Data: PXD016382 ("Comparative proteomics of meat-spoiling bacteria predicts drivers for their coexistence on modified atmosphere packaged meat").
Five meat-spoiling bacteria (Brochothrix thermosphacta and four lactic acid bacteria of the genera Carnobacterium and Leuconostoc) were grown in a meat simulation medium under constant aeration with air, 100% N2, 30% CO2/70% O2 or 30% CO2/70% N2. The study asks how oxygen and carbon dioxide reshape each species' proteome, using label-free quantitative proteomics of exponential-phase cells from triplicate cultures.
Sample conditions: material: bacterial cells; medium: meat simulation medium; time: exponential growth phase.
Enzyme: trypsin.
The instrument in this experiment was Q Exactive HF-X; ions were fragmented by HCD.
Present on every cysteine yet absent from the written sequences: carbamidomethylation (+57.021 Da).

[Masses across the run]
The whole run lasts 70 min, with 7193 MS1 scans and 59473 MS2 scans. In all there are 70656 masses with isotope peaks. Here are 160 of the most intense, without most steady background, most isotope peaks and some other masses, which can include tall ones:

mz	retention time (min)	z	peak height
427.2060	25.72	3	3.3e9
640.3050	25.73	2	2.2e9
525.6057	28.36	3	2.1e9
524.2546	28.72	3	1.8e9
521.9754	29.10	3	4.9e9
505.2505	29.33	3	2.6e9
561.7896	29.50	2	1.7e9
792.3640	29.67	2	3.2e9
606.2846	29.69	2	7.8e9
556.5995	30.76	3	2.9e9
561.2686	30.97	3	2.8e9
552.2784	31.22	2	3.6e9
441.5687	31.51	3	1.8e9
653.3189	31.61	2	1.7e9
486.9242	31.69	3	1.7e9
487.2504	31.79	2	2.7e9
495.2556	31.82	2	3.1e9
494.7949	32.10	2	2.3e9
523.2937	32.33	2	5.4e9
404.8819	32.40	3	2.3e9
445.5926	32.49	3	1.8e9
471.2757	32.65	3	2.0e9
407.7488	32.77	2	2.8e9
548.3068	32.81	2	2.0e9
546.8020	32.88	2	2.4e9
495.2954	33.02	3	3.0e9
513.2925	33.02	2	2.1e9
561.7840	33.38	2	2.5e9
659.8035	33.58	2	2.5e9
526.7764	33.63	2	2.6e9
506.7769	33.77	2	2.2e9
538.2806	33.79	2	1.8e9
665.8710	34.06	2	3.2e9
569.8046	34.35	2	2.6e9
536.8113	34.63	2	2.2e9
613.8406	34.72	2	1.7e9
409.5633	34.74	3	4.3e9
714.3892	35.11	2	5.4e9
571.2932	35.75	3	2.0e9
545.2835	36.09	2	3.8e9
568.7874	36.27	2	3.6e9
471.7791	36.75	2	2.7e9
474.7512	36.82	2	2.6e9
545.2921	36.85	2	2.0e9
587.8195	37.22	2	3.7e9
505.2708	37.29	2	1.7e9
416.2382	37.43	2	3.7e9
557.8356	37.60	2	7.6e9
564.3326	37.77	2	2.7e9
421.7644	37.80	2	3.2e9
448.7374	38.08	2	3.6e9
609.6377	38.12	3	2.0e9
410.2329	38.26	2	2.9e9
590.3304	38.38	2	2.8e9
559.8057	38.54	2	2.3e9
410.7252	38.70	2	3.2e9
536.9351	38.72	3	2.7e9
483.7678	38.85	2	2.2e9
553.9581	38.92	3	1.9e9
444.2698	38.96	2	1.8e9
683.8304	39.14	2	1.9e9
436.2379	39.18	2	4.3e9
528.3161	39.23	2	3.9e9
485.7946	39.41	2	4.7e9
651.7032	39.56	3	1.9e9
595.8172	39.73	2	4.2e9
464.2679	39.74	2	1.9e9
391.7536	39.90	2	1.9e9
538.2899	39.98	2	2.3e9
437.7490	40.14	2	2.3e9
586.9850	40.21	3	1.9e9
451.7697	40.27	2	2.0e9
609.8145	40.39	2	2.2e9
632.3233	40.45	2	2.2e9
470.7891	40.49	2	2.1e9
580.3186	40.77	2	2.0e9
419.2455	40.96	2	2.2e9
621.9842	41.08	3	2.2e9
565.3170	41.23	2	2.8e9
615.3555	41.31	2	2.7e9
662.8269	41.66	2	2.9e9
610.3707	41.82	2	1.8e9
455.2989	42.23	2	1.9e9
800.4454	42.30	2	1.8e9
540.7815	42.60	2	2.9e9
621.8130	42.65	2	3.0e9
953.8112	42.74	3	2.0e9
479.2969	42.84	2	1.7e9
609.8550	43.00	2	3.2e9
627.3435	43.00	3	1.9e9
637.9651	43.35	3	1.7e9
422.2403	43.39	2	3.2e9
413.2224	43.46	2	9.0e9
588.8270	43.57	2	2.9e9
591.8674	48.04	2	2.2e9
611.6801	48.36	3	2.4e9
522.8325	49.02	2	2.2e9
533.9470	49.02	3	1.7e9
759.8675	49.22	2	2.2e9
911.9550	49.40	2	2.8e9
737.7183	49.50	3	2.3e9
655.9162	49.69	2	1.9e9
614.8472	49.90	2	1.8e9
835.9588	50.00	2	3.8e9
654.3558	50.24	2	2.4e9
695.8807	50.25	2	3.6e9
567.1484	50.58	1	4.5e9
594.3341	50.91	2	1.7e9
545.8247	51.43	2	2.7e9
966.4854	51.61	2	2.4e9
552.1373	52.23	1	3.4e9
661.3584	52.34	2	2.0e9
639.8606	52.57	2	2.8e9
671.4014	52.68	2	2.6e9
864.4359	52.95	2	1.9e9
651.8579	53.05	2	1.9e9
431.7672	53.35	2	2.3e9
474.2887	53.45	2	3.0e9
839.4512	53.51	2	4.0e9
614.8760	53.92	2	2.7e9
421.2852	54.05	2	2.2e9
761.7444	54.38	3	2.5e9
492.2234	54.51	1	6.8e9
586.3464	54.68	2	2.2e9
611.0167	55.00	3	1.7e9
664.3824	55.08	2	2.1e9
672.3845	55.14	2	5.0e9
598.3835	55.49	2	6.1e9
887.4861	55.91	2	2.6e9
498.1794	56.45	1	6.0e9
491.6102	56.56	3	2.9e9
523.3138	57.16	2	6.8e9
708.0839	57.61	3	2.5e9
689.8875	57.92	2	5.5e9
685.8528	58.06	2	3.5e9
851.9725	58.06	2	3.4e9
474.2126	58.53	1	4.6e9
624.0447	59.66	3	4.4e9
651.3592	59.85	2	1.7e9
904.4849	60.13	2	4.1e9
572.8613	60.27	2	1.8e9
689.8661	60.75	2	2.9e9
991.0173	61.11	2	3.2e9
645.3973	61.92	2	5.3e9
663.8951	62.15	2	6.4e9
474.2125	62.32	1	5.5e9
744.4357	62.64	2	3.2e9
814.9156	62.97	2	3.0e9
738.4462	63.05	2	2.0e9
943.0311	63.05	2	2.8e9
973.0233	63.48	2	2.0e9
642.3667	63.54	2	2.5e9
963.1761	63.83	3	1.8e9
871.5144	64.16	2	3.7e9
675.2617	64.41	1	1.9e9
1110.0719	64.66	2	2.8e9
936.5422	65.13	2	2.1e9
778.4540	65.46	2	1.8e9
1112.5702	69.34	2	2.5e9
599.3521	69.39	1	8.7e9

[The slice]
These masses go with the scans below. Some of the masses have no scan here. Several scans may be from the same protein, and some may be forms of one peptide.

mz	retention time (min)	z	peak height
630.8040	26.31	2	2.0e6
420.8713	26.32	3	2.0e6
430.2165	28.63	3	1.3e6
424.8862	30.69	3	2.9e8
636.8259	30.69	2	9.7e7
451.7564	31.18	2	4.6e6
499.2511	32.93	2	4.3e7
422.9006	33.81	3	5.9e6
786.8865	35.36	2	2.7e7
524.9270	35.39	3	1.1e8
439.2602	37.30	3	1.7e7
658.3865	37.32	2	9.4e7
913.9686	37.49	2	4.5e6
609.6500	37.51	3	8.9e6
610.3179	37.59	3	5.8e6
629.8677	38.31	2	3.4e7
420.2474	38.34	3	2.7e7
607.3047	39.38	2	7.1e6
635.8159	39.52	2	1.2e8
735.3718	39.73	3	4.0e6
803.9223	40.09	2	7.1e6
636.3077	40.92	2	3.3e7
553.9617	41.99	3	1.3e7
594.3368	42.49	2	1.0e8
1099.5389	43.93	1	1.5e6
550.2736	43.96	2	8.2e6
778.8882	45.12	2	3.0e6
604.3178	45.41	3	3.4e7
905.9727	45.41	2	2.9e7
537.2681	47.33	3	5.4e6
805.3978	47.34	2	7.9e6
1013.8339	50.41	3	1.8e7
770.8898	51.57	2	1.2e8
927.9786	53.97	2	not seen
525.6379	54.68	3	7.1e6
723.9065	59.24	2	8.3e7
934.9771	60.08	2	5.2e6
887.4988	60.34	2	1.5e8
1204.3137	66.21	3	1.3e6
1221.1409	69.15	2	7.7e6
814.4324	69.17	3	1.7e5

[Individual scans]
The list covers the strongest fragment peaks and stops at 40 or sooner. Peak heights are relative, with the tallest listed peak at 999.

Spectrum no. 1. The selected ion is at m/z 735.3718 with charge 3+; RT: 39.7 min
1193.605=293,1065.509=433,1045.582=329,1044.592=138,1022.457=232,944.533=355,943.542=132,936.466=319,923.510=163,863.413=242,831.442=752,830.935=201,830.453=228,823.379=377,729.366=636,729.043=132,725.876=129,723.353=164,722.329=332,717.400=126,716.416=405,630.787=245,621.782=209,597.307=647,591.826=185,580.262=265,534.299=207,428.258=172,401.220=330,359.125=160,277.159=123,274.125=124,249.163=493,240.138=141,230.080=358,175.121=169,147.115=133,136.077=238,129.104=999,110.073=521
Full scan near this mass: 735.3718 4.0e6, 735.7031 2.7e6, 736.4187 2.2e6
Annotation: 175.12 y1 +R; 716.42 y8; 831.44 y9 +N(deam); 944.53 y10 +L; 1045.58 y11 +T; 591.83 y12²⁺ +H; 830.94 y16²⁺; 230.08 b2 +ND; 359.13 b3 +E; 1022.46 b9; 580.26 b10²⁺ +H; 630.79 b11²⁺ +T; 621.78 b11-H2O²⁺; 729.37 precursor-H2O³⁺; 110.07 immonium H; 136.08 immonium Y
ID: NDEGKTDYVHTLN(deam)GSGLAVGR, 0.85
Source protein: Serine--tRNA ligase (serS, A0A2R8A418)

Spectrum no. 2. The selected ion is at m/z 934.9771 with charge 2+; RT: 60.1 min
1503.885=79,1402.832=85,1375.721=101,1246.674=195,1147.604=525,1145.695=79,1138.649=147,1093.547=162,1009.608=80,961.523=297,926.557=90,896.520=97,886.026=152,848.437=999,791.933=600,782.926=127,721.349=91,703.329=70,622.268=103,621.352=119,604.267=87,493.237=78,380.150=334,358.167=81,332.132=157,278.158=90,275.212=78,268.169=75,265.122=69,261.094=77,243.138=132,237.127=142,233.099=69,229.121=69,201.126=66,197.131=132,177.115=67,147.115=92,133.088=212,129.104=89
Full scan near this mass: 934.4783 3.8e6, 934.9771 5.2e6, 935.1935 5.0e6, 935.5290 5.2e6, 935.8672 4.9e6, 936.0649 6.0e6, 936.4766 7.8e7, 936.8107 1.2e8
Annotation: 848.44 y7; 961.52 y8 +I; 1147.60 y9 +W; 1246.67 y10 +V; 1375.72 y11 +E; 265.12 b2 +TY; 380.15 b3 +D; 493.24 b4 +L; 721.35 b6 +EV; 604.27 b5-H2O; 237.13 a2; 201.13 int(DL-CO); 229.12 int(DL); 243.14 int(LE); 358.17 int(DLE)
ID: TYDLEVWIPAQETFR picked at isotope +1, 0.85; else TYDLEVWIPAQDVYR picked at isotope +1, 0.15
Source protein: Serine--tRNA ligase (serS, A0A2R8A418)

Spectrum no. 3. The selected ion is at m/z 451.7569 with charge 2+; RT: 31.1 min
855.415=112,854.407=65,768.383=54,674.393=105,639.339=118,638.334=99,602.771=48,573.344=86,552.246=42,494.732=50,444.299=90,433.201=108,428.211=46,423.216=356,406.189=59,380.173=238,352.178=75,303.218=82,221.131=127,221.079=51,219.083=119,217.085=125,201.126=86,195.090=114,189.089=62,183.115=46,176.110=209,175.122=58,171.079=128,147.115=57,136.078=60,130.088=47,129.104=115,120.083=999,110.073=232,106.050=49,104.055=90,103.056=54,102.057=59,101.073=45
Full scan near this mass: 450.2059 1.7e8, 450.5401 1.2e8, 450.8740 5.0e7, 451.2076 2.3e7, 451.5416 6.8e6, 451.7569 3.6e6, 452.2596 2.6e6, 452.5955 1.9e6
Annotation: 175.12 y1 +R; 444.30 y4 +AVV; 573.34 y5 +E; 674.39 y6 +T; 102.06 a1; 201.13 a2
ID: EVTEAVVR, 0.90
Source protein: Tautomerase (CKN69_08835, A0A4R9CJ71)

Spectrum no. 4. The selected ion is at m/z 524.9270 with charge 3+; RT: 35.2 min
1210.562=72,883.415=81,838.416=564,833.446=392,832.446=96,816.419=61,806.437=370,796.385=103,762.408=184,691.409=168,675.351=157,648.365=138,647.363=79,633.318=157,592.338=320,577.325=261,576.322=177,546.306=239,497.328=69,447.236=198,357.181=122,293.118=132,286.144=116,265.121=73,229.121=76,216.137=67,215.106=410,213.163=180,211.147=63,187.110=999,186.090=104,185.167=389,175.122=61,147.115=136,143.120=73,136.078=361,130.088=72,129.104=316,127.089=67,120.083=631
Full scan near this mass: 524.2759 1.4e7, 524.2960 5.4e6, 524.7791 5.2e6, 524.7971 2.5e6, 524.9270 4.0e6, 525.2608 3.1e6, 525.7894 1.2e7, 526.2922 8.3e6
Annotation: 147.12 y1 +K; 633.32 y5; 796.39 y6 +Y; 883.42 y7 +S; 1210.56 y10 +PET; 129.10 y1-H2O; 130.09 y1-NH3; 120.08 immonium F; 136.08 immonium Y
ID: FSKPETSYDELEK, 0.90
Source protein: Serine--tRNA ligase (serS, A0A2R8A418)
Probably mixed in: LVYEVGTNR (2+), giving 175.12 y1; 213.16 b2; 447.24 y4; 546.31 y5; 675.35 y6; 838.42 y7

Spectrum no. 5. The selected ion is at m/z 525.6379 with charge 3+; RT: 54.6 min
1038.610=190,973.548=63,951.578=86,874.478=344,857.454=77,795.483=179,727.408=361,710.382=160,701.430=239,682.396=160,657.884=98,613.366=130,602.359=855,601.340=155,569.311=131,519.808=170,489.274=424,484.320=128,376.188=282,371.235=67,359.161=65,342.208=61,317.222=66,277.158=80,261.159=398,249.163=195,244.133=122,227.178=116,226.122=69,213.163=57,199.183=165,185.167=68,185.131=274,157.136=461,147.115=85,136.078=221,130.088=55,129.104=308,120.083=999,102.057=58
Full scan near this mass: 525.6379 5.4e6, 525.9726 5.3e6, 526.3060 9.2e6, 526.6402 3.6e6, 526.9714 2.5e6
Annotation: 147.12 y1 +K; 261.16 y2 +N; 376.19 y3 +D; 489.27 y4 +L; 602.36 y5 +L; 701.43 y6 +V; 371.24 b3 +KEL; 484.32 b4 +L; 613.37 b5 +E; 727.41 b6 +N; 874.48 b7 +F; 973.55 b8 +V; 657.88 b11²⁺ +LLD; 129.10 y1-H2O; 130.09 y1-NH3; 244.13 y2-NH3; 359.16 y3-NH3; 710.38 b6-NH3; 857.45 b7-NH3; 185.17 int(VL-CO); 199.18 int(LL-CO); 213.16 int(VL); 227.18 int(LL); 342.21 int(LLD); 102.06 immonium E; 120.08 immonium F
ID: KELLENFVLLDNK, 0.99
Source protein: Serine--tRNA ligase (serS, A0A2R8A418)

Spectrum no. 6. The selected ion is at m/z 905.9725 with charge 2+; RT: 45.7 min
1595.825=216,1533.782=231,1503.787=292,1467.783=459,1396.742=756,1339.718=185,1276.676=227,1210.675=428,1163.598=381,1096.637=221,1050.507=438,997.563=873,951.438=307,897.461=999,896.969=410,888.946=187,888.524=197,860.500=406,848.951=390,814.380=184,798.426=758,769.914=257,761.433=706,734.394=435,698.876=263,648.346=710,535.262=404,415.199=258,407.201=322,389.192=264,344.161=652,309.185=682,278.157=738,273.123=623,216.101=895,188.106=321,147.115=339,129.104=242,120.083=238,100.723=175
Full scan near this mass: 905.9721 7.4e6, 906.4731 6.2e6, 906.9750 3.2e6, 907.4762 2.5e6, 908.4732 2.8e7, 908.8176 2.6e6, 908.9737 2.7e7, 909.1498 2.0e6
Annotation: 147.12 y1 +K; 278.16 y2 +M; 407.20 y3 +E; 535.26 y4 +Q; 648.35 y5 +L; 761.43 y6 +I; 860.50 y7 +V; 997.56 y8 +H; 1096.64 y9 +V; 1210.68 y10 +N; 1339.72 y11 +E; 1396.74 y12 +G; 698.88 y12²⁺; 1467.78 y13 +A; 734.39 y13²⁺; 769.91 y14²⁺ +A; 798.43 y15²⁺ +G; 848.95 y16²⁺ +T; 216.10 b2 +NT; 273.12 b3 +G; 344.16 b4 +A; 415.20 b5 +A; 814.38 b9; 951.44 b10 +H; 1050.51 b11 +V; 1163.60 b12 +I; 1276.68 b13 +L; 1533.78 b15 +QE; 129.10 y1-H2O; 389.19 y3-H2O; 188.11 a2; 896.97 precursor-H2O²⁺; 897.46 precursor-NH3²⁺
ID: NTGAAGENVHVILQEMK, 0.99
Source protein: Tautomerase (CKN69_08835, A0A4R9CJ71)

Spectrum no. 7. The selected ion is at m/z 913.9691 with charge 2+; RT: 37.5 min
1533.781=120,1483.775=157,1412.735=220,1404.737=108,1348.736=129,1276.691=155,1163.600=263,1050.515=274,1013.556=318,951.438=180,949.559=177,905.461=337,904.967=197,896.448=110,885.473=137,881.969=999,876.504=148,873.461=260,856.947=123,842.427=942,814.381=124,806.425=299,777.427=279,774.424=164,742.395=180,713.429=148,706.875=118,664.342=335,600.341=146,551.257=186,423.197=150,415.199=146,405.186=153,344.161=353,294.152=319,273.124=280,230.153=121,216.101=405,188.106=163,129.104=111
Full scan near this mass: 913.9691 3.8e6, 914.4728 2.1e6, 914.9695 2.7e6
Relative to scan 6, the neutral mass is about 15.99 Da heavier. Shared peaks include scan 6's b4, b5, b9, b10, b11, b12, b13 and b15. Moved by the same mass: that scan's y2 to 294.15, y3 to 423.20, y4 to 551.26, y5 to 664.34, y6 to 777.43.
Annotation: 294.15 y2 +M(ox)K; 423.20 y3 +E; 551.26 y4 +Q; 664.34 y5 +L; 777.43 y6 +I; 876.50 y7 +V; 1013.56 y8 +H; 1412.74 y12; 706.88 y12²⁺; 1483.78 y13 +A; 742.40 y13²⁺; 806.43 y15²⁺ +GA; 856.95 y16²⁺ +T; 216.10 b2 +NT; 273.12 b3 +G; 344.16 b4 +A; 415.20 b5 +A; 814.38 b9; 951.44 b10 +H; 1050.52 b11 +V; 1163.60 b12 +I; 1276.69 b13 +L; 1404.74 b14 +Q; 1533.78 b15 +E; 129.10 y1-H2O; 230.15 y2-CH4SO; 405.19 y3-H2O; 600.34 y5-CH4SO; 713.43 y6-CH4SO; 949.56 y8-CH4SO; 1348.74 y12-CH4SO; 774.42 y15-CH4SO²⁺; 188.11 a2; 881.97 precursor-CH4SO²⁺; 904.97 precursor-H2O²⁺; 905.46 precursor-NH3²⁺
ID: NTGAAGENVHVILQEM(ox)K, 0.99
Source protein: Tautomerase (CKN69_08835, A0A4R9CJ71)

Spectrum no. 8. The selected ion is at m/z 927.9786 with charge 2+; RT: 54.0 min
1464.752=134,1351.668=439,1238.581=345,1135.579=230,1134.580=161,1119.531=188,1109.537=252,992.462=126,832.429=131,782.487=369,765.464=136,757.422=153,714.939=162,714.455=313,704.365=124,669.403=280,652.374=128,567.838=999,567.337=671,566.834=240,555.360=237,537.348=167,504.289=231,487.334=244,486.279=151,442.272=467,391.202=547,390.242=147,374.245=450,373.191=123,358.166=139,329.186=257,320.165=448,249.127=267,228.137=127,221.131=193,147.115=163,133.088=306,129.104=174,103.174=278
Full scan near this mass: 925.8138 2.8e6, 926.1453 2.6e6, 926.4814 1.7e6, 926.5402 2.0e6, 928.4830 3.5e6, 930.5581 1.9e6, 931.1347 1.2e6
Annotation: 147.12 y1 +K; 390.24 y4 +GSV; 704.37 y7 +QAD; 832.43 y8 +Q; 1109.54 y10 +NY; 1238.58 y11 +E; 1351.67 y12 +L; 1464.75 y13 +I; 249.13 b2 +TF; 320.17 b3 +A; 391.20 b4 +A; 504.29 b5 +I; 129.10 y1-H2O; 373.19 b4-H2O; 486.28 b5-H2O; 221.13 a2
ID: TFAAILENYQQADGSVK, 0.99
Source protein: Serine--tRNA ligase (serS, A0A2R8A418)

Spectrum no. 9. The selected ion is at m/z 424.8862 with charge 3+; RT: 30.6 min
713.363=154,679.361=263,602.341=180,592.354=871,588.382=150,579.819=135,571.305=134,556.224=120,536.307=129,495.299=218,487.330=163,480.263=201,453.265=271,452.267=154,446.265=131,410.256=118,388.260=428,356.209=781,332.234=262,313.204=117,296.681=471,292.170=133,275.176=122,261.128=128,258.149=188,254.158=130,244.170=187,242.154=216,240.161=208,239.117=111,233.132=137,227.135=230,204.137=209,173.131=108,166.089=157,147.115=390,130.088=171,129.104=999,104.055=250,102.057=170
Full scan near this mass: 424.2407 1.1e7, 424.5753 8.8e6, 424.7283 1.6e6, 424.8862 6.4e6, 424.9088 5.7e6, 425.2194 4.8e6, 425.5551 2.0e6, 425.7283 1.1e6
Annotation: 147.12 y1 +K; 275.18 y2 +Q; 388.26 y3 +L; 487.33 y4 +V; 244.17 y4²⁺; 588.38 y5 +T; 571.31 y10²⁺; 556.22 b5; 129.10 y1-H2O; 130.09 y1-NH3; 258.15 y2-NH3; 102.06 immonium E; 104.06 immonium M
ID: MTHDAETVLQK, 0.99
Source protein: Serine--tRNA ligase (serS, A0A2R8A418)

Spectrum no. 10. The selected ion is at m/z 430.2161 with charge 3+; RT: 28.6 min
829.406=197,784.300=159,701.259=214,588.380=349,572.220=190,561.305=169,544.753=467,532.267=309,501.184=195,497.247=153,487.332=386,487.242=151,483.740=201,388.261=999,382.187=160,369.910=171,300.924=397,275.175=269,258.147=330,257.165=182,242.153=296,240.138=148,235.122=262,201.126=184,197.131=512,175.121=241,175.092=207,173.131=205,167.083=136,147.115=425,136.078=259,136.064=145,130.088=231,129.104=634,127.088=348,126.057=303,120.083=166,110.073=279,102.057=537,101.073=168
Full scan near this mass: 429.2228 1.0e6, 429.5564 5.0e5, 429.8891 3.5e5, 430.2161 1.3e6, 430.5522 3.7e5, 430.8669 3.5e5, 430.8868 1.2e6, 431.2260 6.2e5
Against scan 9, this peptide measures about 15.99 Da heavier. Recurring here: that scan's y1, y2, y3, y4 and y5. Shifted by that mass: scan 9's b5 to 572.22.
Annotation: 147.12 y1 +K; 275.18 y2 +Q; 388.26 y3 +L; 487.33 y4 +V; 588.38 y5 +T; 501.18 b4; 572.22 b5 +A; 701.26 b6 +E; 129.10 y1-H2O; 130.09 y1-NH3; 257.17 y2-H2O; 258.15 y2-NH3; 784.30 b7-H2O; 101.07 immonium Q; 102.06 immonium E; 110.07 immonium H
ID: M(ox)THDAETVLQK, 0.99
Source protein: Serine--tRNA ligase (serS, A0A2R8A418)

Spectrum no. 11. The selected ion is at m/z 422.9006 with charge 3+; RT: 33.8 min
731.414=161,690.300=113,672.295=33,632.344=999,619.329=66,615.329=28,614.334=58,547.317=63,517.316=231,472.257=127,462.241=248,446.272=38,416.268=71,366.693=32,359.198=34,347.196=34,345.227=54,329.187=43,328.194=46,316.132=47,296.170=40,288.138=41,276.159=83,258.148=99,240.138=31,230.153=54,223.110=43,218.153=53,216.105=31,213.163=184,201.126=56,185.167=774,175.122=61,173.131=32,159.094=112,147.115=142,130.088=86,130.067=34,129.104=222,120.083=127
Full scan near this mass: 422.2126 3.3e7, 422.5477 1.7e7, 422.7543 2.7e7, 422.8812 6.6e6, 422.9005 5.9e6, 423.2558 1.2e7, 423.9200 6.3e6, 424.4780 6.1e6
Annotation: 147.12 y1 +K; 218.15 y2 +A; 347.20 y3 +E; 446.27 y4 +V; 547.32 y5 +T; 472.26 b4; 619.33 b5 +F; 129.10 y1-H2O; 130.09 y1-NH3; 201.13 y2-NH3; 329.19 y3-H2O; 120.08 immonium F
ID: LRSDFTTVEAK, 0.99
Source protein: Serine--tRNA ligase (serS, A0A2R8A418)

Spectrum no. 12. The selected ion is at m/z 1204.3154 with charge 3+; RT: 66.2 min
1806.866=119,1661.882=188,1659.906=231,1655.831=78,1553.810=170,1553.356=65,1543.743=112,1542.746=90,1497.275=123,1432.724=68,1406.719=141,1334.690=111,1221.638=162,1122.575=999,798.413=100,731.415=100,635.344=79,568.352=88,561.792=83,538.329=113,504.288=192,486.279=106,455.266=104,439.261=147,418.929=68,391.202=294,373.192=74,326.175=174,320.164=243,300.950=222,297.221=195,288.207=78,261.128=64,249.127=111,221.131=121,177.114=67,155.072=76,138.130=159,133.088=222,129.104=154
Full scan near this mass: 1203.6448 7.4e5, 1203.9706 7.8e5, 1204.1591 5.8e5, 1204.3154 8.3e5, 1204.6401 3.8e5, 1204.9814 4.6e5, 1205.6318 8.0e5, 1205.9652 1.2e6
Annotation: 288.21 y2 +IR; 731.42 y7; 1122.58 y10 +PYM; 561.79 y10²⁺; 1221.64 y11 +V; 1659.91 y15; 1553.81 y28²⁺; 249.13 b2 +TF; 320.16 b3 +A; 391.20 b4 +A; 504.29 b5 +I; 1497.28 b28²⁺; 373.19 b4-H2O; 486.28 b5-H2O; 221.13 a2; 261.13 int(PY); 326.18 int(PEV); 439.26 int(IPEV); 538.33 int(PEVLV)
ID: TFAAILEN(deam)YQQADGSVKIPEVLVPYMGGVTEIR picked at isotope +1, 0.55; else TFAAILENYQ(deam)QADGSVKIPEVLVPYMGGVTEIR picked at isotope +1, 0.15; else TFAAILENYQQ(deam)ADGSVKIPEVLVPYMGGVTEIR picked at isotope +1, 0.15; else TFAAILENYQQADGSVKIPEVLVPYMGGVTEIR picked at isotope +2, 0.05
Source protein: Serine--tRNA ligase (serS, A0A2R8A418)

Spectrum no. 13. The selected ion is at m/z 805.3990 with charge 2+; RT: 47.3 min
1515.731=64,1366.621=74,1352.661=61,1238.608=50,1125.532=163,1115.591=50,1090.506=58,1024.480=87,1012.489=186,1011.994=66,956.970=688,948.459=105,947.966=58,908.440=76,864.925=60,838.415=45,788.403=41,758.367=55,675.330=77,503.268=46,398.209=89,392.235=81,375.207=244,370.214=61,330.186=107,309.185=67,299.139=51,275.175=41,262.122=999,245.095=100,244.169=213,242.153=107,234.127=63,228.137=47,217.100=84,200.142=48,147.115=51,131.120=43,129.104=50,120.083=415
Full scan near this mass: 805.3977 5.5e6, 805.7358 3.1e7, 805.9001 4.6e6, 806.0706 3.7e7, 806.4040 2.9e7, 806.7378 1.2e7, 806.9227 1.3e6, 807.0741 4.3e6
Annotation: 147.12 y1 +K; 244.17 y2 +P; 1090.51 b9; 1366.62 b11 +FE; 120.08 immonium F
ID: RWSEPATFDFEPK, 0.90
Source protein: Serine--tRNA ligase (serS, A0A2R8A418)

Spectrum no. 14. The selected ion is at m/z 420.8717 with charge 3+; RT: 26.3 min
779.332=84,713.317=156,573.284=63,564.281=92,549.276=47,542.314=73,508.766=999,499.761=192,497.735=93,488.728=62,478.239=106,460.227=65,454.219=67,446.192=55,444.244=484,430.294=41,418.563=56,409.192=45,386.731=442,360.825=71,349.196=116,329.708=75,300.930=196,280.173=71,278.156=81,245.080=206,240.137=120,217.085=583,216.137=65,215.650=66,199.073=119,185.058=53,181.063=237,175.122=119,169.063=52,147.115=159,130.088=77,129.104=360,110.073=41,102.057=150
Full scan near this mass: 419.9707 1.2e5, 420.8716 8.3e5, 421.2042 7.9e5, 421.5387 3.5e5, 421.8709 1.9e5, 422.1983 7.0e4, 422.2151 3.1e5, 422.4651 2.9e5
Annotation: 175.12 y1 +R; 430.29 y3 +VR; 215.65 y3²⁺; 280.17 y4²⁺ +E; 329.71 y5²⁺ +V; 386.73 y6²⁺ +N; 444.24 y7²⁺ +D; 508.77 y8²⁺ +E; 573.28 y9²⁺ +E; 245.08 b2 +DE; 542.31 y4-NH3; 499.76 y8-H2O²⁺; 564.28 y9-H2O²⁺; 217.09 a2; 102.06 immonium E
ID: DEEDNVEVRR, 0.99
Source protein: Serine--tRNA ligase (serS, A0A2R8A418)

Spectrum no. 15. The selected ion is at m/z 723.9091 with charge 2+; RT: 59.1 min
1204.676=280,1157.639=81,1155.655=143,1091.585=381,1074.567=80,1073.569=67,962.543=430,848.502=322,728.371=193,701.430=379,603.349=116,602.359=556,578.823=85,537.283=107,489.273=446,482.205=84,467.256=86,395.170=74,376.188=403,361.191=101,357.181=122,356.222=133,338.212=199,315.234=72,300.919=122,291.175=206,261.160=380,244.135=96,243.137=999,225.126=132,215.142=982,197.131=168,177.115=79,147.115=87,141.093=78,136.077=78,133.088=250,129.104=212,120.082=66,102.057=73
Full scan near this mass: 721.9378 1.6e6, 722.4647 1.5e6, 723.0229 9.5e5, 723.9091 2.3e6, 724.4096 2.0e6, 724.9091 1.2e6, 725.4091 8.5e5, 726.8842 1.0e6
Against scan 5, the neutral mass is about 128.09 Da lighter. The peaks in common include that scan's y1, y2, y3, y4, y5 and y6. Shifted by that mass: scan 5's b4 to 356.22 (b3 here).
Annotation: 147.12 y1 +K; 261.16 y2 +N; 376.19 y3 +D; 489.27 y4 +L; 602.36 y5 +L; 701.43 y6 +V; 848.50 y7 +F; 962.54 y8 +N; 1091.59 y9 +E; 1204.68 y10 +L; 243.14 b2 +EL; 356.22 b3 +L; 129.10 y1-H2O; 244.14 y2-NH3; 1073.57 y9-H2O; 1074.57 y9-NH3; 225.13 b2-H2O; 338.21 b3-H2O; 467.26 b4-H2O; 728.37 b6-H2O; 102.06 a1; 215.14 a2; 357.18 int(LEN); 361.19 int(NFV); 120.08 immonium F
ID: ELLENFVLLDNK, 0.99
Source protein: Serine--tRNA ligase (serS, A0A2R8A418)

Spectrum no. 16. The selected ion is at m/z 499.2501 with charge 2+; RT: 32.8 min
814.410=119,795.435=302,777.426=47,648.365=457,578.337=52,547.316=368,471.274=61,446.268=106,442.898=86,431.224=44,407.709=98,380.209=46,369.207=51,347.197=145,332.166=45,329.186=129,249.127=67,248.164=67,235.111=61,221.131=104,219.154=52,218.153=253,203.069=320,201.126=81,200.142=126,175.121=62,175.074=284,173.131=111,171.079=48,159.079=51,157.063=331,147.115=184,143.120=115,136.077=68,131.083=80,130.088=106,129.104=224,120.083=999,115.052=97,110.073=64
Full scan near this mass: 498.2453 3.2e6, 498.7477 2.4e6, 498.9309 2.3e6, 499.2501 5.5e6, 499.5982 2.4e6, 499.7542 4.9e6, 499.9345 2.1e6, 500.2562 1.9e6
Compared with scan 11, this peptide measures about 269.19 Da lighter. Recurring here: scan 11's y1, y2, y3, y4 and y5. Moved by the same mass: scan 11's b4 to 203.07 (b2 here).
Annotation: 147.12 y1 +K; 218.15 y2 +A; 347.20 y3 +E; 446.27 y4 +V; 547.32 y5 +T; 648.37 y6 +T; 795.44 y7 +F; 203.07 b2 +SD; 129.10 y1-H2O; 130.09 y1-NH3; 200.14 y2-H2O; 201.13 y2-NH3; 329.19 y3-H2O; 777.43 y7-H2O; 175.07 a2; 221.13 int(FT-CO); 249.13 int(FT); 120.08 immonium F
ID: SDFTTVEAK, 0.90
Source protein: Serine--tRNA ligase (serS, A0A2R8A418)

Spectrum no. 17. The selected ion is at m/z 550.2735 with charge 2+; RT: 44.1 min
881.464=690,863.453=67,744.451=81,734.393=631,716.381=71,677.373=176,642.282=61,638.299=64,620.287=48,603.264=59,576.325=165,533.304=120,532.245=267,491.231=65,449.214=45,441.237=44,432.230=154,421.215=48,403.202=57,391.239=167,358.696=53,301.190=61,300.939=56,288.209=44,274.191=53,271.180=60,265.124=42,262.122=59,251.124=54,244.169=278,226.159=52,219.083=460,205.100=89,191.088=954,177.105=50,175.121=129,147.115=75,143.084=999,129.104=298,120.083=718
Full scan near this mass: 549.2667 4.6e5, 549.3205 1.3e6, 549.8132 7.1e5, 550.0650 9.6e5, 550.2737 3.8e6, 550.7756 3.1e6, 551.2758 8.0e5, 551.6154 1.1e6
Annotation: 147.12 y1 +K; 244.17 y2 +P; 391.24 y3 +F; 576.33 y5 +GQ; 677.37 y6 +T; 734.39 y7 +G; 881.46 y8 +F; 441.24 y8²⁺; 219.08 b2 +SM; 129.10 y1-H2O; 226.16 y2-H2O; 716.38 y7-H2O; 358.70 y7-H2O²⁺; 863.45 y8-H2O; 432.23 y8-H2O²⁺; 191.09 a2; 177.11 int(FG-CO); 205.10 int(FG); 120.08 immonium F
ID: SMFGTGQFPK, 0.99
Source protein: Serine--tRNA ligase (serS, A0A2R8A418)

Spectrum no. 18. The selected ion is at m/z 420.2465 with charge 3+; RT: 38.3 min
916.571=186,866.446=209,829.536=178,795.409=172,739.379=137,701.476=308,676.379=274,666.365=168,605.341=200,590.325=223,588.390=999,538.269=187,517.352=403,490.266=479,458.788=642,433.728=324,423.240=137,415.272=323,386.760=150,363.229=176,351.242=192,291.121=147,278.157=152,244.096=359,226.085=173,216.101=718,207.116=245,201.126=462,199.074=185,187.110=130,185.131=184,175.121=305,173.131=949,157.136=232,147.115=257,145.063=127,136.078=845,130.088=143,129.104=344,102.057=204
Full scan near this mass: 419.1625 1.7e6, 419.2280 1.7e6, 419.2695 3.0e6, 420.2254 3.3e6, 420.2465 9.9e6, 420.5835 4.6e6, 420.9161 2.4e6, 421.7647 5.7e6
Annotation: 175.12 y1 +R; 517.35 y4 +TLK; 588.39 y5 +A; 701.48 y6 +I; 351.24 y6²⁺; 386.76 y7²⁺ +A; 829.54 y8 +G; 415.27 y8²⁺; 916.57 y9 +S; 458.79 y9²⁺; 244.10 b2 +NE; 226.09 b2-H2O; 216.10 a2; 145.06 int(SG); 157.14 int(AI-CO); 185.13 int(AI); 187.11 int(VS); 102.06 immonium E
ID: NEVSGAIATLKR, 0.99
Source protein: Serine--tRNA ligase (serS, A0A2R8A418)

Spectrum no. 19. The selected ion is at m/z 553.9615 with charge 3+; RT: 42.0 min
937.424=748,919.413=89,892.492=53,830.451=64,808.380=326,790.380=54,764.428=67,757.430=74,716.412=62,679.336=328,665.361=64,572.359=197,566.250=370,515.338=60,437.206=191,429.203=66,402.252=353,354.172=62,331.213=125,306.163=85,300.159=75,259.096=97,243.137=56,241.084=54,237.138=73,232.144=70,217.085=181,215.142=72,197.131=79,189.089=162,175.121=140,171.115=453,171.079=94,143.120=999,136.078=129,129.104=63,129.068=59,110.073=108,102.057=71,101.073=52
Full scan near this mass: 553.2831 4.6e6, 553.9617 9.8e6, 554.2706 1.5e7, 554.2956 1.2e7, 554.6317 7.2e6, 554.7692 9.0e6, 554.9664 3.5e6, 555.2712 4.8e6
Annotation: 175.12 y1 +R; 232.14 y2 +G; 331.21 y3 +V; 402.25 y4 +A; 515.34 y5 +L; 572.36 y6 +G; 716.41 y8 +GS; 217.09 b2 +TD; 189.09 a2; 110.07 immonium H; 136.08 immonium Y
ID: TDYVHTLNGSGLAVGR, 0.99
Source protein: Serine--tRNA ligase (serS, A0A2R8A418)
Probably mixed in: AVEEIEMMR (2+), giving 171.12 b2; 300.16 b3; 306.16 y2; 429.20 b4; 437.21 y3; 566.25 y4; 679.34 y5; 808.38 y6; 937.42 y7

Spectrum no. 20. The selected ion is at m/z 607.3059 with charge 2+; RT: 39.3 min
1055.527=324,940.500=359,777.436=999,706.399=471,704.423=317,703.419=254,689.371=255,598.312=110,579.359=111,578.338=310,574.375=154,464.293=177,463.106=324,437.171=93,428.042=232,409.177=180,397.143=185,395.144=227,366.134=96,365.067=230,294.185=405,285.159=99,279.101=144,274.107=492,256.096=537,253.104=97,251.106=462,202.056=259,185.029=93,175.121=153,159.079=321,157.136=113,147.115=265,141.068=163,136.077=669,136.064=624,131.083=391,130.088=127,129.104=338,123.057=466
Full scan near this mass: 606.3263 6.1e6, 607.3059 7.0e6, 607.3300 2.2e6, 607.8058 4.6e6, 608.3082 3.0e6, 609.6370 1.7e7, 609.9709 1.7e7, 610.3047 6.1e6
Annotation: 147.12 y1 +K; 294.19 y2 +F; 464.29 y4 +GI; 578.34 y5 +N; 706.40 y6 +Q; 777.44 y7 +A; 940.50 y8 +Y; 1055.53 y9 +D; 159.08 b2 +AS; 274.11 b3 +D; 437.17 b4 +Y; 129.10 y1-H2O; 130.09 y1-NH3; 689.37 y6-NH3; 141.07 b2-H2O; 256.10 b3-H2O; 131.08 a2; 409.18 a4; 251.11 int(DY-CO); 279.10 int(DY); 285.16 int(NGI); 366.13 int(SDY); 136.08 immonium Y
ID: ASDYAQNGIFK, 0.99
Source protein: Tautomerase (CKN69_08835, A0A4R9CJ71)

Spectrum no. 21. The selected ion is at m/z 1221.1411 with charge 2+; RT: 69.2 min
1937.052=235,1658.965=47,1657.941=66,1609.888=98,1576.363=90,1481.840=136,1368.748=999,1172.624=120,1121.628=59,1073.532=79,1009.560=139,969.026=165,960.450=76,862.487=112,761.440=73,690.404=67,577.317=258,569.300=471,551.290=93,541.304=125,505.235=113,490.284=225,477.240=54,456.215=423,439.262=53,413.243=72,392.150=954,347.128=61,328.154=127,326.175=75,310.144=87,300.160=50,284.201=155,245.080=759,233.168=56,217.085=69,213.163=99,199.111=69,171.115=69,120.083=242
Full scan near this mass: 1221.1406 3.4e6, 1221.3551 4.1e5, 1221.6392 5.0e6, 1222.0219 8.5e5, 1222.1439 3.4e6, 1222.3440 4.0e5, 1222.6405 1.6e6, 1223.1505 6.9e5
Annotation: 490.28 y4; 577.32 y5 +S; 690.40 y6 +L; 761.44 y7 +A; 862.49 y8 +T; 1009.56 y9 +F; 1172.62 y10 +Y; 1368.75 y12 +PV; 1481.84 y13 +L; 1609.89 y14 +Q; 1937.05 y17 +PTE; 969.03 y17²⁺; 245.08 b2 +DE; 392.15 b3 +F; 505.24 b4 +I; 960.45 b8; 1073.53 b9 +L; 217.09 a2; 477.24 a4; 171.12 int(PT-CO); 199.11 int(PT); 310.14 int(PTE-H2O); 328.15 int(PTE); 456.22 int(PTEQ); 569.30 int(PTEQL); 120.08 immonium F
ID: DEFIPTEQLPVYFTALSPAFR, 0.99
Source protein: Serine--tRNA ligase (serS, A0A2R8A418)

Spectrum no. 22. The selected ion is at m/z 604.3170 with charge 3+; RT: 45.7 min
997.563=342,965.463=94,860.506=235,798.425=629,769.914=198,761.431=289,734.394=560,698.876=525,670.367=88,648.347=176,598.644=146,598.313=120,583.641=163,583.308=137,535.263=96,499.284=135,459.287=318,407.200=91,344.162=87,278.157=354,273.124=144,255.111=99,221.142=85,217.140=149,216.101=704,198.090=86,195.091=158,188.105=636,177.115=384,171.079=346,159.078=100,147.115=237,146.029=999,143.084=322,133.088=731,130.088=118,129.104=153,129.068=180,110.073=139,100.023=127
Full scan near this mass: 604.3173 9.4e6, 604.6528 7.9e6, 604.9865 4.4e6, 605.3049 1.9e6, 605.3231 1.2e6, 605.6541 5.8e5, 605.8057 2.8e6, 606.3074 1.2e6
The same neutral mass as scan 6, at another charge and at about the same time. Recurring here: scan 6's y5, y6, y7, y8, y12²⁺, y13²⁺, y14²⁺ and y15²⁺.
Annotation: 147.12 y1 +K; 278.16 y2 +M; 407.20 y3 +E; 535.26 y4 +Q; 648.35 y5 +L; 761.43 y6 +I; 860.51 y7 +V; 997.56 y8 +H; 499.28 y8²⁺; 670.37 y11²⁺ +ENV; 698.88 y12²⁺ +G; 734.39 y13²⁺ +A; 769.91 y14²⁺ +A; 798.43 y15²⁺ +G; 216.10 b2 +NT; 273.12 b3 +G; 344.16 b4 +A; 129.10 y1-H2O; 130.09 y1-NH3; 198.09 b2-H2O; 255.11 b3-H2O; 188.11 a2; 598.31 precursor-H2O³⁺; 598.64 precursor-NH3³⁺; 129.07 int(GA); 143.08 int(AA); 159.08 int(TG); 110.07 immonium H
ID: NTGAAGENVHVILQEMK, 0.99
Source protein: Tautomerase (CKN69_08835, A0A4R9CJ71)

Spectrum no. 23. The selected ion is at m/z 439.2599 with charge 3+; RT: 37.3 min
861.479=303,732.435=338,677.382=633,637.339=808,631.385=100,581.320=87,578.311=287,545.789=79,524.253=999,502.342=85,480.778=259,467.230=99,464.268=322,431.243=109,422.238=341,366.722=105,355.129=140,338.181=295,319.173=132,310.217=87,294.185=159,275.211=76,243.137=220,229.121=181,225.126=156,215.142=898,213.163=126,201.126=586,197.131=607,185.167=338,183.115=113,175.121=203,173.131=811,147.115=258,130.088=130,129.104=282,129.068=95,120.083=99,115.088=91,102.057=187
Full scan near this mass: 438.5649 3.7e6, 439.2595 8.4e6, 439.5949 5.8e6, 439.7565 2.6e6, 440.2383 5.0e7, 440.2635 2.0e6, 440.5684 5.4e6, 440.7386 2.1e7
Annotation: 147.12 y1 +K; 275.21 y2 +K; 502.34 y4 +NL; 631.39 y5 +E; 732.44 y6 +T; 366.72 y6²⁺; 861.48 y7 +E; 431.24 y7²⁺; 480.78 y8²⁺ +V; 243.14 b2 +EL; 129.10 y1-H2O; 130.09 y1-NH3; 422.24 y7-H2O²⁺; 225.13 b2-H2O; 102.06 a1; 215.14 a2
ID: ELIVETENLKK, 0.99
Source protein: Serine--tRNA ligase (serS, A0A2R8A418)

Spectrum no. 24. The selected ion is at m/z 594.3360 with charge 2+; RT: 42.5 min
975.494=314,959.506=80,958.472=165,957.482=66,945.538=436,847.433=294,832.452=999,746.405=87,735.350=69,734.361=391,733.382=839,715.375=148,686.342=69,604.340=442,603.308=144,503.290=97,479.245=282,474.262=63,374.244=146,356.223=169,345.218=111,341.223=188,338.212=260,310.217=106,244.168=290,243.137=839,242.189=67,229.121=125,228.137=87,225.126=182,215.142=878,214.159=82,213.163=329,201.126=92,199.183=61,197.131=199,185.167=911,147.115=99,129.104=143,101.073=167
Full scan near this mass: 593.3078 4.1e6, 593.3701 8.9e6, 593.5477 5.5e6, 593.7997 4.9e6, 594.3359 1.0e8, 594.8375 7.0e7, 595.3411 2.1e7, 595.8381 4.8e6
Compared with scan 23, this peptide measures about 128.10 Da lighter. The peaks in common include scan 23's b2 and y1. Moved by the same mass: that scan's y4 to 374.24 (y3 here), y5 to 503.29 (y4 here), y6 to 604.34 (y5 here), y7 to 733.38 (y6 here).
Annotation: 147.12 y1 +K; 374.24 y3 +NL; 503.29 y4 +E; 604.34 y5 +T; 733.38 y6 +E; 832.45 y7 +V; 945.54 y8 +I; 243.14 b2 +EL; 356.22 b3 +I; 129.10 y1-H2O; 242.19 y2-H2O; 715.38 y6-H2O; 225.13 b2-H2O; 338.21 b3-H2O; 215.14 a2; 201.13 int(VE-CO); 228.14 int(NL); 229.12 int(VE)
ID: ELIVETENLK, 0.99
Source protein: Serine--tRNA ligase (serS, A0A2R8A418)
Probably mixed in: LVQLMEETPK (2+), giving 213.16 b2; 244.17 y2; 341.22 b3; 345.22 y3; 474.26 y4; 603.31 y5; 847.43 y7; 975.49 y8

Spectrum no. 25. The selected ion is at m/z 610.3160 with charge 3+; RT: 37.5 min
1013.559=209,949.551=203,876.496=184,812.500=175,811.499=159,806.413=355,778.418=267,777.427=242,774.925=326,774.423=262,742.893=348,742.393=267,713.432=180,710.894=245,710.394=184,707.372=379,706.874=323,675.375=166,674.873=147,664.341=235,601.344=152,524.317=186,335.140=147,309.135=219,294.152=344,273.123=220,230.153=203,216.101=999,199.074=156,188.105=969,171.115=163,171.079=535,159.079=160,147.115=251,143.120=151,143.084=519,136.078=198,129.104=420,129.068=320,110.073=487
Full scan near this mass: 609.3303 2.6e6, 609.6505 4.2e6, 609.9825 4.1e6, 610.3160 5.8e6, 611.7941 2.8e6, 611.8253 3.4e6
Annotation: 147.12 y1 +K; 294.15 y2 +M(ox); 664.34 y5 +LQE; 777.43 y6 +I; 876.50 y7 +V; 1013.56 y8 +H; 706.87 y12²⁺; 742.39 y13²⁺ +A; 216.10 b2 +NT; 273.12 b3 +G; 129.10 y1-H2O; 230.15 y2-CH4SO; 713.43 y6-CH4SO; 812.50 y7-CH4SO; 674.87 y12-CH4SO²⁺; 710.39 y13-CH4SO²⁺; 199.07 b2-NH3; 188.11 a2; 129.07 int(GA); 143.08 int(AA); 159.08 int(TG); 110.07 immonium H; 675.38 y12-CH4SO²⁺ M+1; 707.37 y12²⁺ M+1; 710.89 y13-CH4SO²⁺ M+1; 742.89 y13²⁺ M+1
ID: NTGAAGENVHVILQEM(ox)K picked at isotope +2, 0.99
Source protein: Tautomerase (CKN69_08835, A0A4R9CJ71)

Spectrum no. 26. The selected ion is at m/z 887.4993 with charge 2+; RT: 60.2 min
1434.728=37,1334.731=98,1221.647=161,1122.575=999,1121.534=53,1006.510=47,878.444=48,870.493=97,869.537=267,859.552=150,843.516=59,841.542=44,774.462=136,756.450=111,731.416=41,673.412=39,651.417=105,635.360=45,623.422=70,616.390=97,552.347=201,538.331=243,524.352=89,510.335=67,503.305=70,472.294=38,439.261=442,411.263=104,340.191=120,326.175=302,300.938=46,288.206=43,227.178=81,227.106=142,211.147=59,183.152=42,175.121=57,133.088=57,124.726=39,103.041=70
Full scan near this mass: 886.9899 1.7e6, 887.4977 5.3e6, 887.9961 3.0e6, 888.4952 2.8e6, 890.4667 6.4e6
Annotation: 175.12 y1 +R; 288.21 y2 +I; 731.42 y7; 1122.58 y10 +PYM; 1221.65 y11 +V; 1334.73 y12 +L; 211.15 b2 +IP; 340.19 b3 +E; 439.26 b4 +V; 552.35 b5 +L; 651.42 b6 +V; 183.15 a2; 411.26 a4; 524.35 a5; 623.42 a6; 227.11 int(PE); 326.18 int(PEV); 538.33 int(PEVLV)
ID: IPEVLVPYMGGVTEIR picked at isotope +1, 0.99
Source protein: Serine--tRNA ligase (serS, A0A2R8A418)

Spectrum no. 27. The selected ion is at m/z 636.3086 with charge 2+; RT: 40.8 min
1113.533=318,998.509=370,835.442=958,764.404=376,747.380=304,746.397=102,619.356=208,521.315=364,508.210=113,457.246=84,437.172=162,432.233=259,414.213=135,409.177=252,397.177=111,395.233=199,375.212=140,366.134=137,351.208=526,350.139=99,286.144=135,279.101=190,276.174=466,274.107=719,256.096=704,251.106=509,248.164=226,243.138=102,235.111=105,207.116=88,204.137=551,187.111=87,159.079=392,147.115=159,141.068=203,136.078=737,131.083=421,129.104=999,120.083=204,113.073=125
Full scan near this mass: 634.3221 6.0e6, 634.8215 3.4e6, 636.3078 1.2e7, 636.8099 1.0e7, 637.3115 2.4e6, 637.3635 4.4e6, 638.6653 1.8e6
Compared with scan 20, the neutral mass is about 58.01 Da heavier. Shared peaks include that scan's b2, b3 and b4. Shifted by that mass: scan 20's y6 to 764.40 (y7 here), y7 to 835.44 (y8 here), y8 to 998.51 (y9 here), y9 to 1113.53 (y10 here).
Annotation: 204.14 y2 +KG; 351.21 y3 +F; 521.32 y5 +GI; 764.40 y7 +QN(deam); 835.44 y8 +A; 998.51 y9 +Y; 1113.53 y10 +D; 159.08 b2 +AS; 274.11 b3 +D; 437.17 b4 +Y; 508.21 b5 +A; 187.11 y2-NH3; 747.38 y7-NH3; 141.07 b2-H2O; 256.10 b3-H2O; 131.08 a2; 409.18 a4; 207.12 int(YA-CO); 235.11 int(YA); 251.11 int(DY-CO); 276.17 int(FK); 279.10 int(DY); 286.14 int(N(deam)GI); 350.14 int(DYA); 366.13 int(SDY); 120.08 immonium F; 136.08 immonium Y
ID: ASDYAQN(deam)GIFKG, 0.99
Source protein: Tautomerase (CKN69_08835, A0A4R9CJ71)

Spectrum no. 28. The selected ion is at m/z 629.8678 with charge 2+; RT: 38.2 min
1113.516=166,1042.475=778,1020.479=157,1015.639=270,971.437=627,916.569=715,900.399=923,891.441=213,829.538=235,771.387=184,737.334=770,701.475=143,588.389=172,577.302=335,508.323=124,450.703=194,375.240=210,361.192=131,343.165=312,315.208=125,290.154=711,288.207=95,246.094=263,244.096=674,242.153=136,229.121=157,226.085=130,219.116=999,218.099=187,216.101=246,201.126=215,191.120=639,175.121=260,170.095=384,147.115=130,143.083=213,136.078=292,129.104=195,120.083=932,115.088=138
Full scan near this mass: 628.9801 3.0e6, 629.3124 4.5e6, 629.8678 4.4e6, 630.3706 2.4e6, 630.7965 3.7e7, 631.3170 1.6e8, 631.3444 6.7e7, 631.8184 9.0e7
Same neutral mass as scan 18, in a different charge state and at about the same time. Shared peaks include that scan's b2, y1, y5, y6, y8 and y9.
Annotation: 175.12 y1 +R; 588.39 y5; 701.48 y6 +I; 829.54 y8 +GA; 916.57 y9 +S; 1015.64 y10 +V; 508.32 y10²⁺; 244.10 b2 +NE; 343.17 b3 +V; 226.09 b2-H2O; 216.10 a2; 242.15 int(GAI)
ID: NEVSGAIATLKR, 0.98
Source protein: Serine--tRNA ligase (serS, A0A2R8A418)
Probably mixed in: FAAAYCSDLSR (2+), giving 219.12 b2; 290.15 b3; 361.19 b4; 375.24 y3; 577.30 y5; 737.33 y6; 900.40 y7; 971.44 y8; 1042.48 y9; 1113.52 y10

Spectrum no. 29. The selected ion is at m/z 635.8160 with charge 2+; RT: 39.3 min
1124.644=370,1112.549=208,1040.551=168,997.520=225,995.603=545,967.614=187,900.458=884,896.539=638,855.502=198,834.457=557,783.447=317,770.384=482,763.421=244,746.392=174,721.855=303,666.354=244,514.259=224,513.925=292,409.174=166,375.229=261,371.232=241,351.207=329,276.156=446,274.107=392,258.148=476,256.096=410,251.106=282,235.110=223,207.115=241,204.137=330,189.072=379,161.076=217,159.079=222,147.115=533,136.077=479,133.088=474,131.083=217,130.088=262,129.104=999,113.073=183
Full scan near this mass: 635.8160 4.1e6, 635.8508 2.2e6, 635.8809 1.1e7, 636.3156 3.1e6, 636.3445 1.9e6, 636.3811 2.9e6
Compared with scan 27, this peptide measures about 0.99 Da lighter. Recurring here: scan 27's b2, b3, y2 and y3. Shifted by that mass: scan 27's y7 to 763.42, y8 to 834.46, y9 to 997.52, y10 to 1112.55.
Annotation: 204.14 y2 +KG; 351.21 y3 +F; 763.42 y7; 834.46 y8 +A; 997.52 y9 +Y; 1112.55 y10 +D; 159.08 b2 +AS; 274.11 b3 +D; 746.39 y7-NH3; 256.10 b3-H2O; 131.08 a2; 136.08 immonium Y
ID: ASDYAQNGIFKG, 0.99
Source protein: Tautomerase (CKN69_08835, A0A4R9CJ71)

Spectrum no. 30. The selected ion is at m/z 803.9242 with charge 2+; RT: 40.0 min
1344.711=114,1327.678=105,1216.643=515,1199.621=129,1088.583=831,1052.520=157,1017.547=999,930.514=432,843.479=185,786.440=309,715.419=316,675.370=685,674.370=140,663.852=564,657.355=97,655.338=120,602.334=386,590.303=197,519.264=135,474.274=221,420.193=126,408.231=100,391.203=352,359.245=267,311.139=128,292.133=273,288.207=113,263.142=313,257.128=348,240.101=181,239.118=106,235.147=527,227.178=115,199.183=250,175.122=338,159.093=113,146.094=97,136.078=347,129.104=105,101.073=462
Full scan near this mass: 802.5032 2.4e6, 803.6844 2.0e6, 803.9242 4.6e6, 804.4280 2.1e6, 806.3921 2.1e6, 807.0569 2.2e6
Annotation: 175.12 y1 +R; 288.21 y2 +I; 359.25 y3 +A; 474.27 y4 +D; 602.33 y5 +Q; 715.42 y6 +I; 843.48 y7 +Q; 930.51 y8 +S; 1017.55 y9 +S; 1088.58 y10 +A; 1216.64 y11 +Q; 1344.71 y12 +Q; 263.14 b2 +VY; 391.20 b3 +Q; 519.26 b4 +Q; 590.30 b5 +A; 1199.62 y11-NH3; 1327.68 y12-NH3; 663.85 y12-H2O²⁺; 235.15 a2; 257.13 int(QQ); 292.13 int(YQ); 420.19 int(YQQ); 101.07 immonium Q; 136.08 immonium Y
ID: VYQQASSQIQDAIR, 0.99
Source protein: ESAT-6-like protein (MX635_03015, A0AAW8RA09)

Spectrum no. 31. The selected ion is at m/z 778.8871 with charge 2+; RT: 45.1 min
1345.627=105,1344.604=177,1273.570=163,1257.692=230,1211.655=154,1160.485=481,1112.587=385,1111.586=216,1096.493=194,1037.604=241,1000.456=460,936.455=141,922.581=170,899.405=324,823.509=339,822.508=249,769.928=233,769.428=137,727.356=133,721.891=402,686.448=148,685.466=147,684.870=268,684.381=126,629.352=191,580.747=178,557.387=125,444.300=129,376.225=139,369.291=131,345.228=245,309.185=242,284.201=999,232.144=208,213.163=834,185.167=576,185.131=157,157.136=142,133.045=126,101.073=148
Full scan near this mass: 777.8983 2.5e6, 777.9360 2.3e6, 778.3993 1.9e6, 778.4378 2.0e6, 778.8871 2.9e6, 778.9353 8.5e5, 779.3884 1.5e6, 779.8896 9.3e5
Annotation: 376.23 y4; 727.36 y7 +M(ox)GF; 899.41 y9 +GD; 1000.46 y10 +T; 1160.49 y11 +C; 580.75 y11²⁺; 1273.57 y12 +L; 1344.60 y13 +A; 213.16 b2 +VL; 284.20 b3 +A; 936.46 y10-CH4SO; 1096.49 y11-CH4SO; 185.17 a2; 157.14 int(LA-CO); 185.13 int(LA); 133.05 immonium C(cam)
ID: VLALCTGDM(ox)GFSAAK, 0.99
Source protein: Serine--tRNA ligase (serS, A0A2R8A418)
Probably mixed in: IGQGYDVHQLVLGR (2+), giving 232.14 y2; 345.23 y3; 444.30 y4; 557.39 y5; 822.51 y7

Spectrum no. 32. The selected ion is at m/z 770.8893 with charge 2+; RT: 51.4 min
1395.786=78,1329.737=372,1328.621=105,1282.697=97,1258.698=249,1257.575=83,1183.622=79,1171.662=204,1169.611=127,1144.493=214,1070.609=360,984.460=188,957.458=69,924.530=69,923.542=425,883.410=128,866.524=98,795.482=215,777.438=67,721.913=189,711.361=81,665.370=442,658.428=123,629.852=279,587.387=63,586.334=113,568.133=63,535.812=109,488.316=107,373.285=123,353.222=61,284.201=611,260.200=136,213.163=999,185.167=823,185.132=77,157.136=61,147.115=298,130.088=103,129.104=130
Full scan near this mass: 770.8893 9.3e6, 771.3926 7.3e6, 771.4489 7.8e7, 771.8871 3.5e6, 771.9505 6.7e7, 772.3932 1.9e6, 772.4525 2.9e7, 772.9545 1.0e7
Against scan 31, this peptide measures about 16.00 Da lighter. The peaks in common include scan 31's b2 and b3. Moved by the same mass: scan 31's y7 to 711.36, y9 to 883.41, y10 to 984.46, y11 to 1144.49, y12 to 1257.58.
Annotation: 147.12 y1 +K; 711.36 y7; 883.41 y9 +GD; 984.46 y10 +T; 1144.49 y11 +C; 1257.58 y12 +L; 1328.62 y13 +A; 213.16 b2 +VL; 284.20 b3 +A; 129.10 y1-H2O; 130.09 y1-NH3; 185.17 a2; 157.14 int(LA-CO); 185.13 int(LA)
ID: VLALCTGDMGFSAAK, 0.99
Source protein: Serine--tRNA ligase (serS, A0A2R8A418)
Probably mixed in: VLASTFGAHAVDLLK (2+), giving 260.20 y2; 373.29 y3; 488.32 y4; 587.39 y5; 795.48 y7; 866.52 y8; 923.54 y9; 1070.61 y10; 1169.61 b12; 1171.66 y11; 1258.70 y12; 1282.70 b13; 1329.74 y13; 1395.79 b14

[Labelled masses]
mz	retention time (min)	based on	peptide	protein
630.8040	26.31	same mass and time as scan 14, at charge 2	DEEDNVEVRR	serS
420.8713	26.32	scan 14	DEEDNVEVRR	serS
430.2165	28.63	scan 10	M(ox)THDAETVLQK	serS
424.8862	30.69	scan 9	MTHDAETVLQK	serS
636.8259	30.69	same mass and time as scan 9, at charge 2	MTHDAETVLQK	serS
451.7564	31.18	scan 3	EVTEAVVR	Tautomerase (A0A4R9CJ71)
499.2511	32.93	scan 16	SDFTTVEAK	serS
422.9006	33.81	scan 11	LRSDFTTVEAK	serS
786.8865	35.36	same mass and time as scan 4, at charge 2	FSKPETSYDELEK	serS
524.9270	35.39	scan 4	FSKPETSYDELEK	serS
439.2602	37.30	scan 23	ELIVETENLKK	serS
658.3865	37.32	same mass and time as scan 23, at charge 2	ELIVETENLKK	serS
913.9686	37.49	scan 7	NTGAAGENVHVILQEM(ox)K	Tautomerase (A0A4R9CJ71)
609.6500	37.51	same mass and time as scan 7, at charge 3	NTGAAGENVHVILQEM(ox)K	Tautomerase (A0A4R9CJ71)
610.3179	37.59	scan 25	NTGAAGENVHVILQEM(ox)K picked at isotope +2	Tautomerase (A0A4R9CJ71)
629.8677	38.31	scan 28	NEVSGAIATLKR	serS
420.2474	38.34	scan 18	NEVSGAIATLKR	serS
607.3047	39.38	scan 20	ASDYAQNGIFK	Tautomerase (A0A4R9CJ71)
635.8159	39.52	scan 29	ASDYAQNGIFKG	Tautomerase (A0A4R9CJ71)
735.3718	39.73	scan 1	NDEGKTDYVHTLN(deam)GSGLAVGR	serS
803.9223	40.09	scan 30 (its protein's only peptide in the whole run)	VYQQASSQIQDAIR	ESAT-6-like protein (A0AAW8RA09) (rests on one peptide)
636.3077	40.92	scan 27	ASDYAQN(deam)GIFKG	Tautomerase (A0A4R9CJ71)
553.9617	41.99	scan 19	TDYVHTLNGSGLAVGR	serS
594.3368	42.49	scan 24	ELIVETENLK	serS
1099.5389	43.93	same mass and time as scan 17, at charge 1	SMFGTGQFPK	serS
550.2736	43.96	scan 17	SMFGTGQFPK	serS
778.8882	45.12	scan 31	VLALCTGDM(ox)GFSAAK	serS
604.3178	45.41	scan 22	NTGAAGENVHVILQEMK	Tautomerase (A0A4R9CJ71)
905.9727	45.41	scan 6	NTGAAGENVHVILQEMK	Tautomerase (A0A4R9CJ71)
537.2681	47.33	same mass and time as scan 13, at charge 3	RWSEPATFDFEPK	serS
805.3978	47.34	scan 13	RWSEPATFDFEPK	serS
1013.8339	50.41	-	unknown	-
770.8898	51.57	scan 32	VLALCTGDMGFSAAK	serS
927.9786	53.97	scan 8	TFAAILENYQQADGSVK	serS
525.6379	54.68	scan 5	KELLENFVLLDNK	serS
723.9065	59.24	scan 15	ELLENFVLLDNK	serS
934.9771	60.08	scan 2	TYDLEVWIPAQETFR picked at isotope +1	serS
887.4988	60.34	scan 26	IPEVLVPYMGGVTEIR picked at isotope +1	serS
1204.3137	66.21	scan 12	TFAAILEN(deam)YQQADGSVKIPEVLVPYMGGVTEIR picked at isotope +1 (uncertain)	serS
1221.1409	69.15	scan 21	DEFIPTEQLPVYFTALSPAFR	serS
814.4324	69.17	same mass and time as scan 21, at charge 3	DEFIPTEQLPVYFTALSPAFR	serS

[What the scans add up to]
- Scans 1, 2, 4, 5, 8, 9, 10, 11, 12, 13, 14, 15, 16, 17, 18, 19, 21, 23, 24, 26, 28, 31 and 32: 20 peptides of Serine--tRNA ligase (serS, A0A2R8A418). These scans cover residues 7-17, 25-37, 40-50, 53-64, 117-138, 204-213, 242-262, 289-312, 319-348 and 370-423 of its 426 residues.
- Scans 3, 6, 7, 20, 22, 25, 27 and 29: 4 peptides of Tautomerase (CKN69_08835, A0A4R9CJ71). These scans cover residues 23-59 of its 59 residues.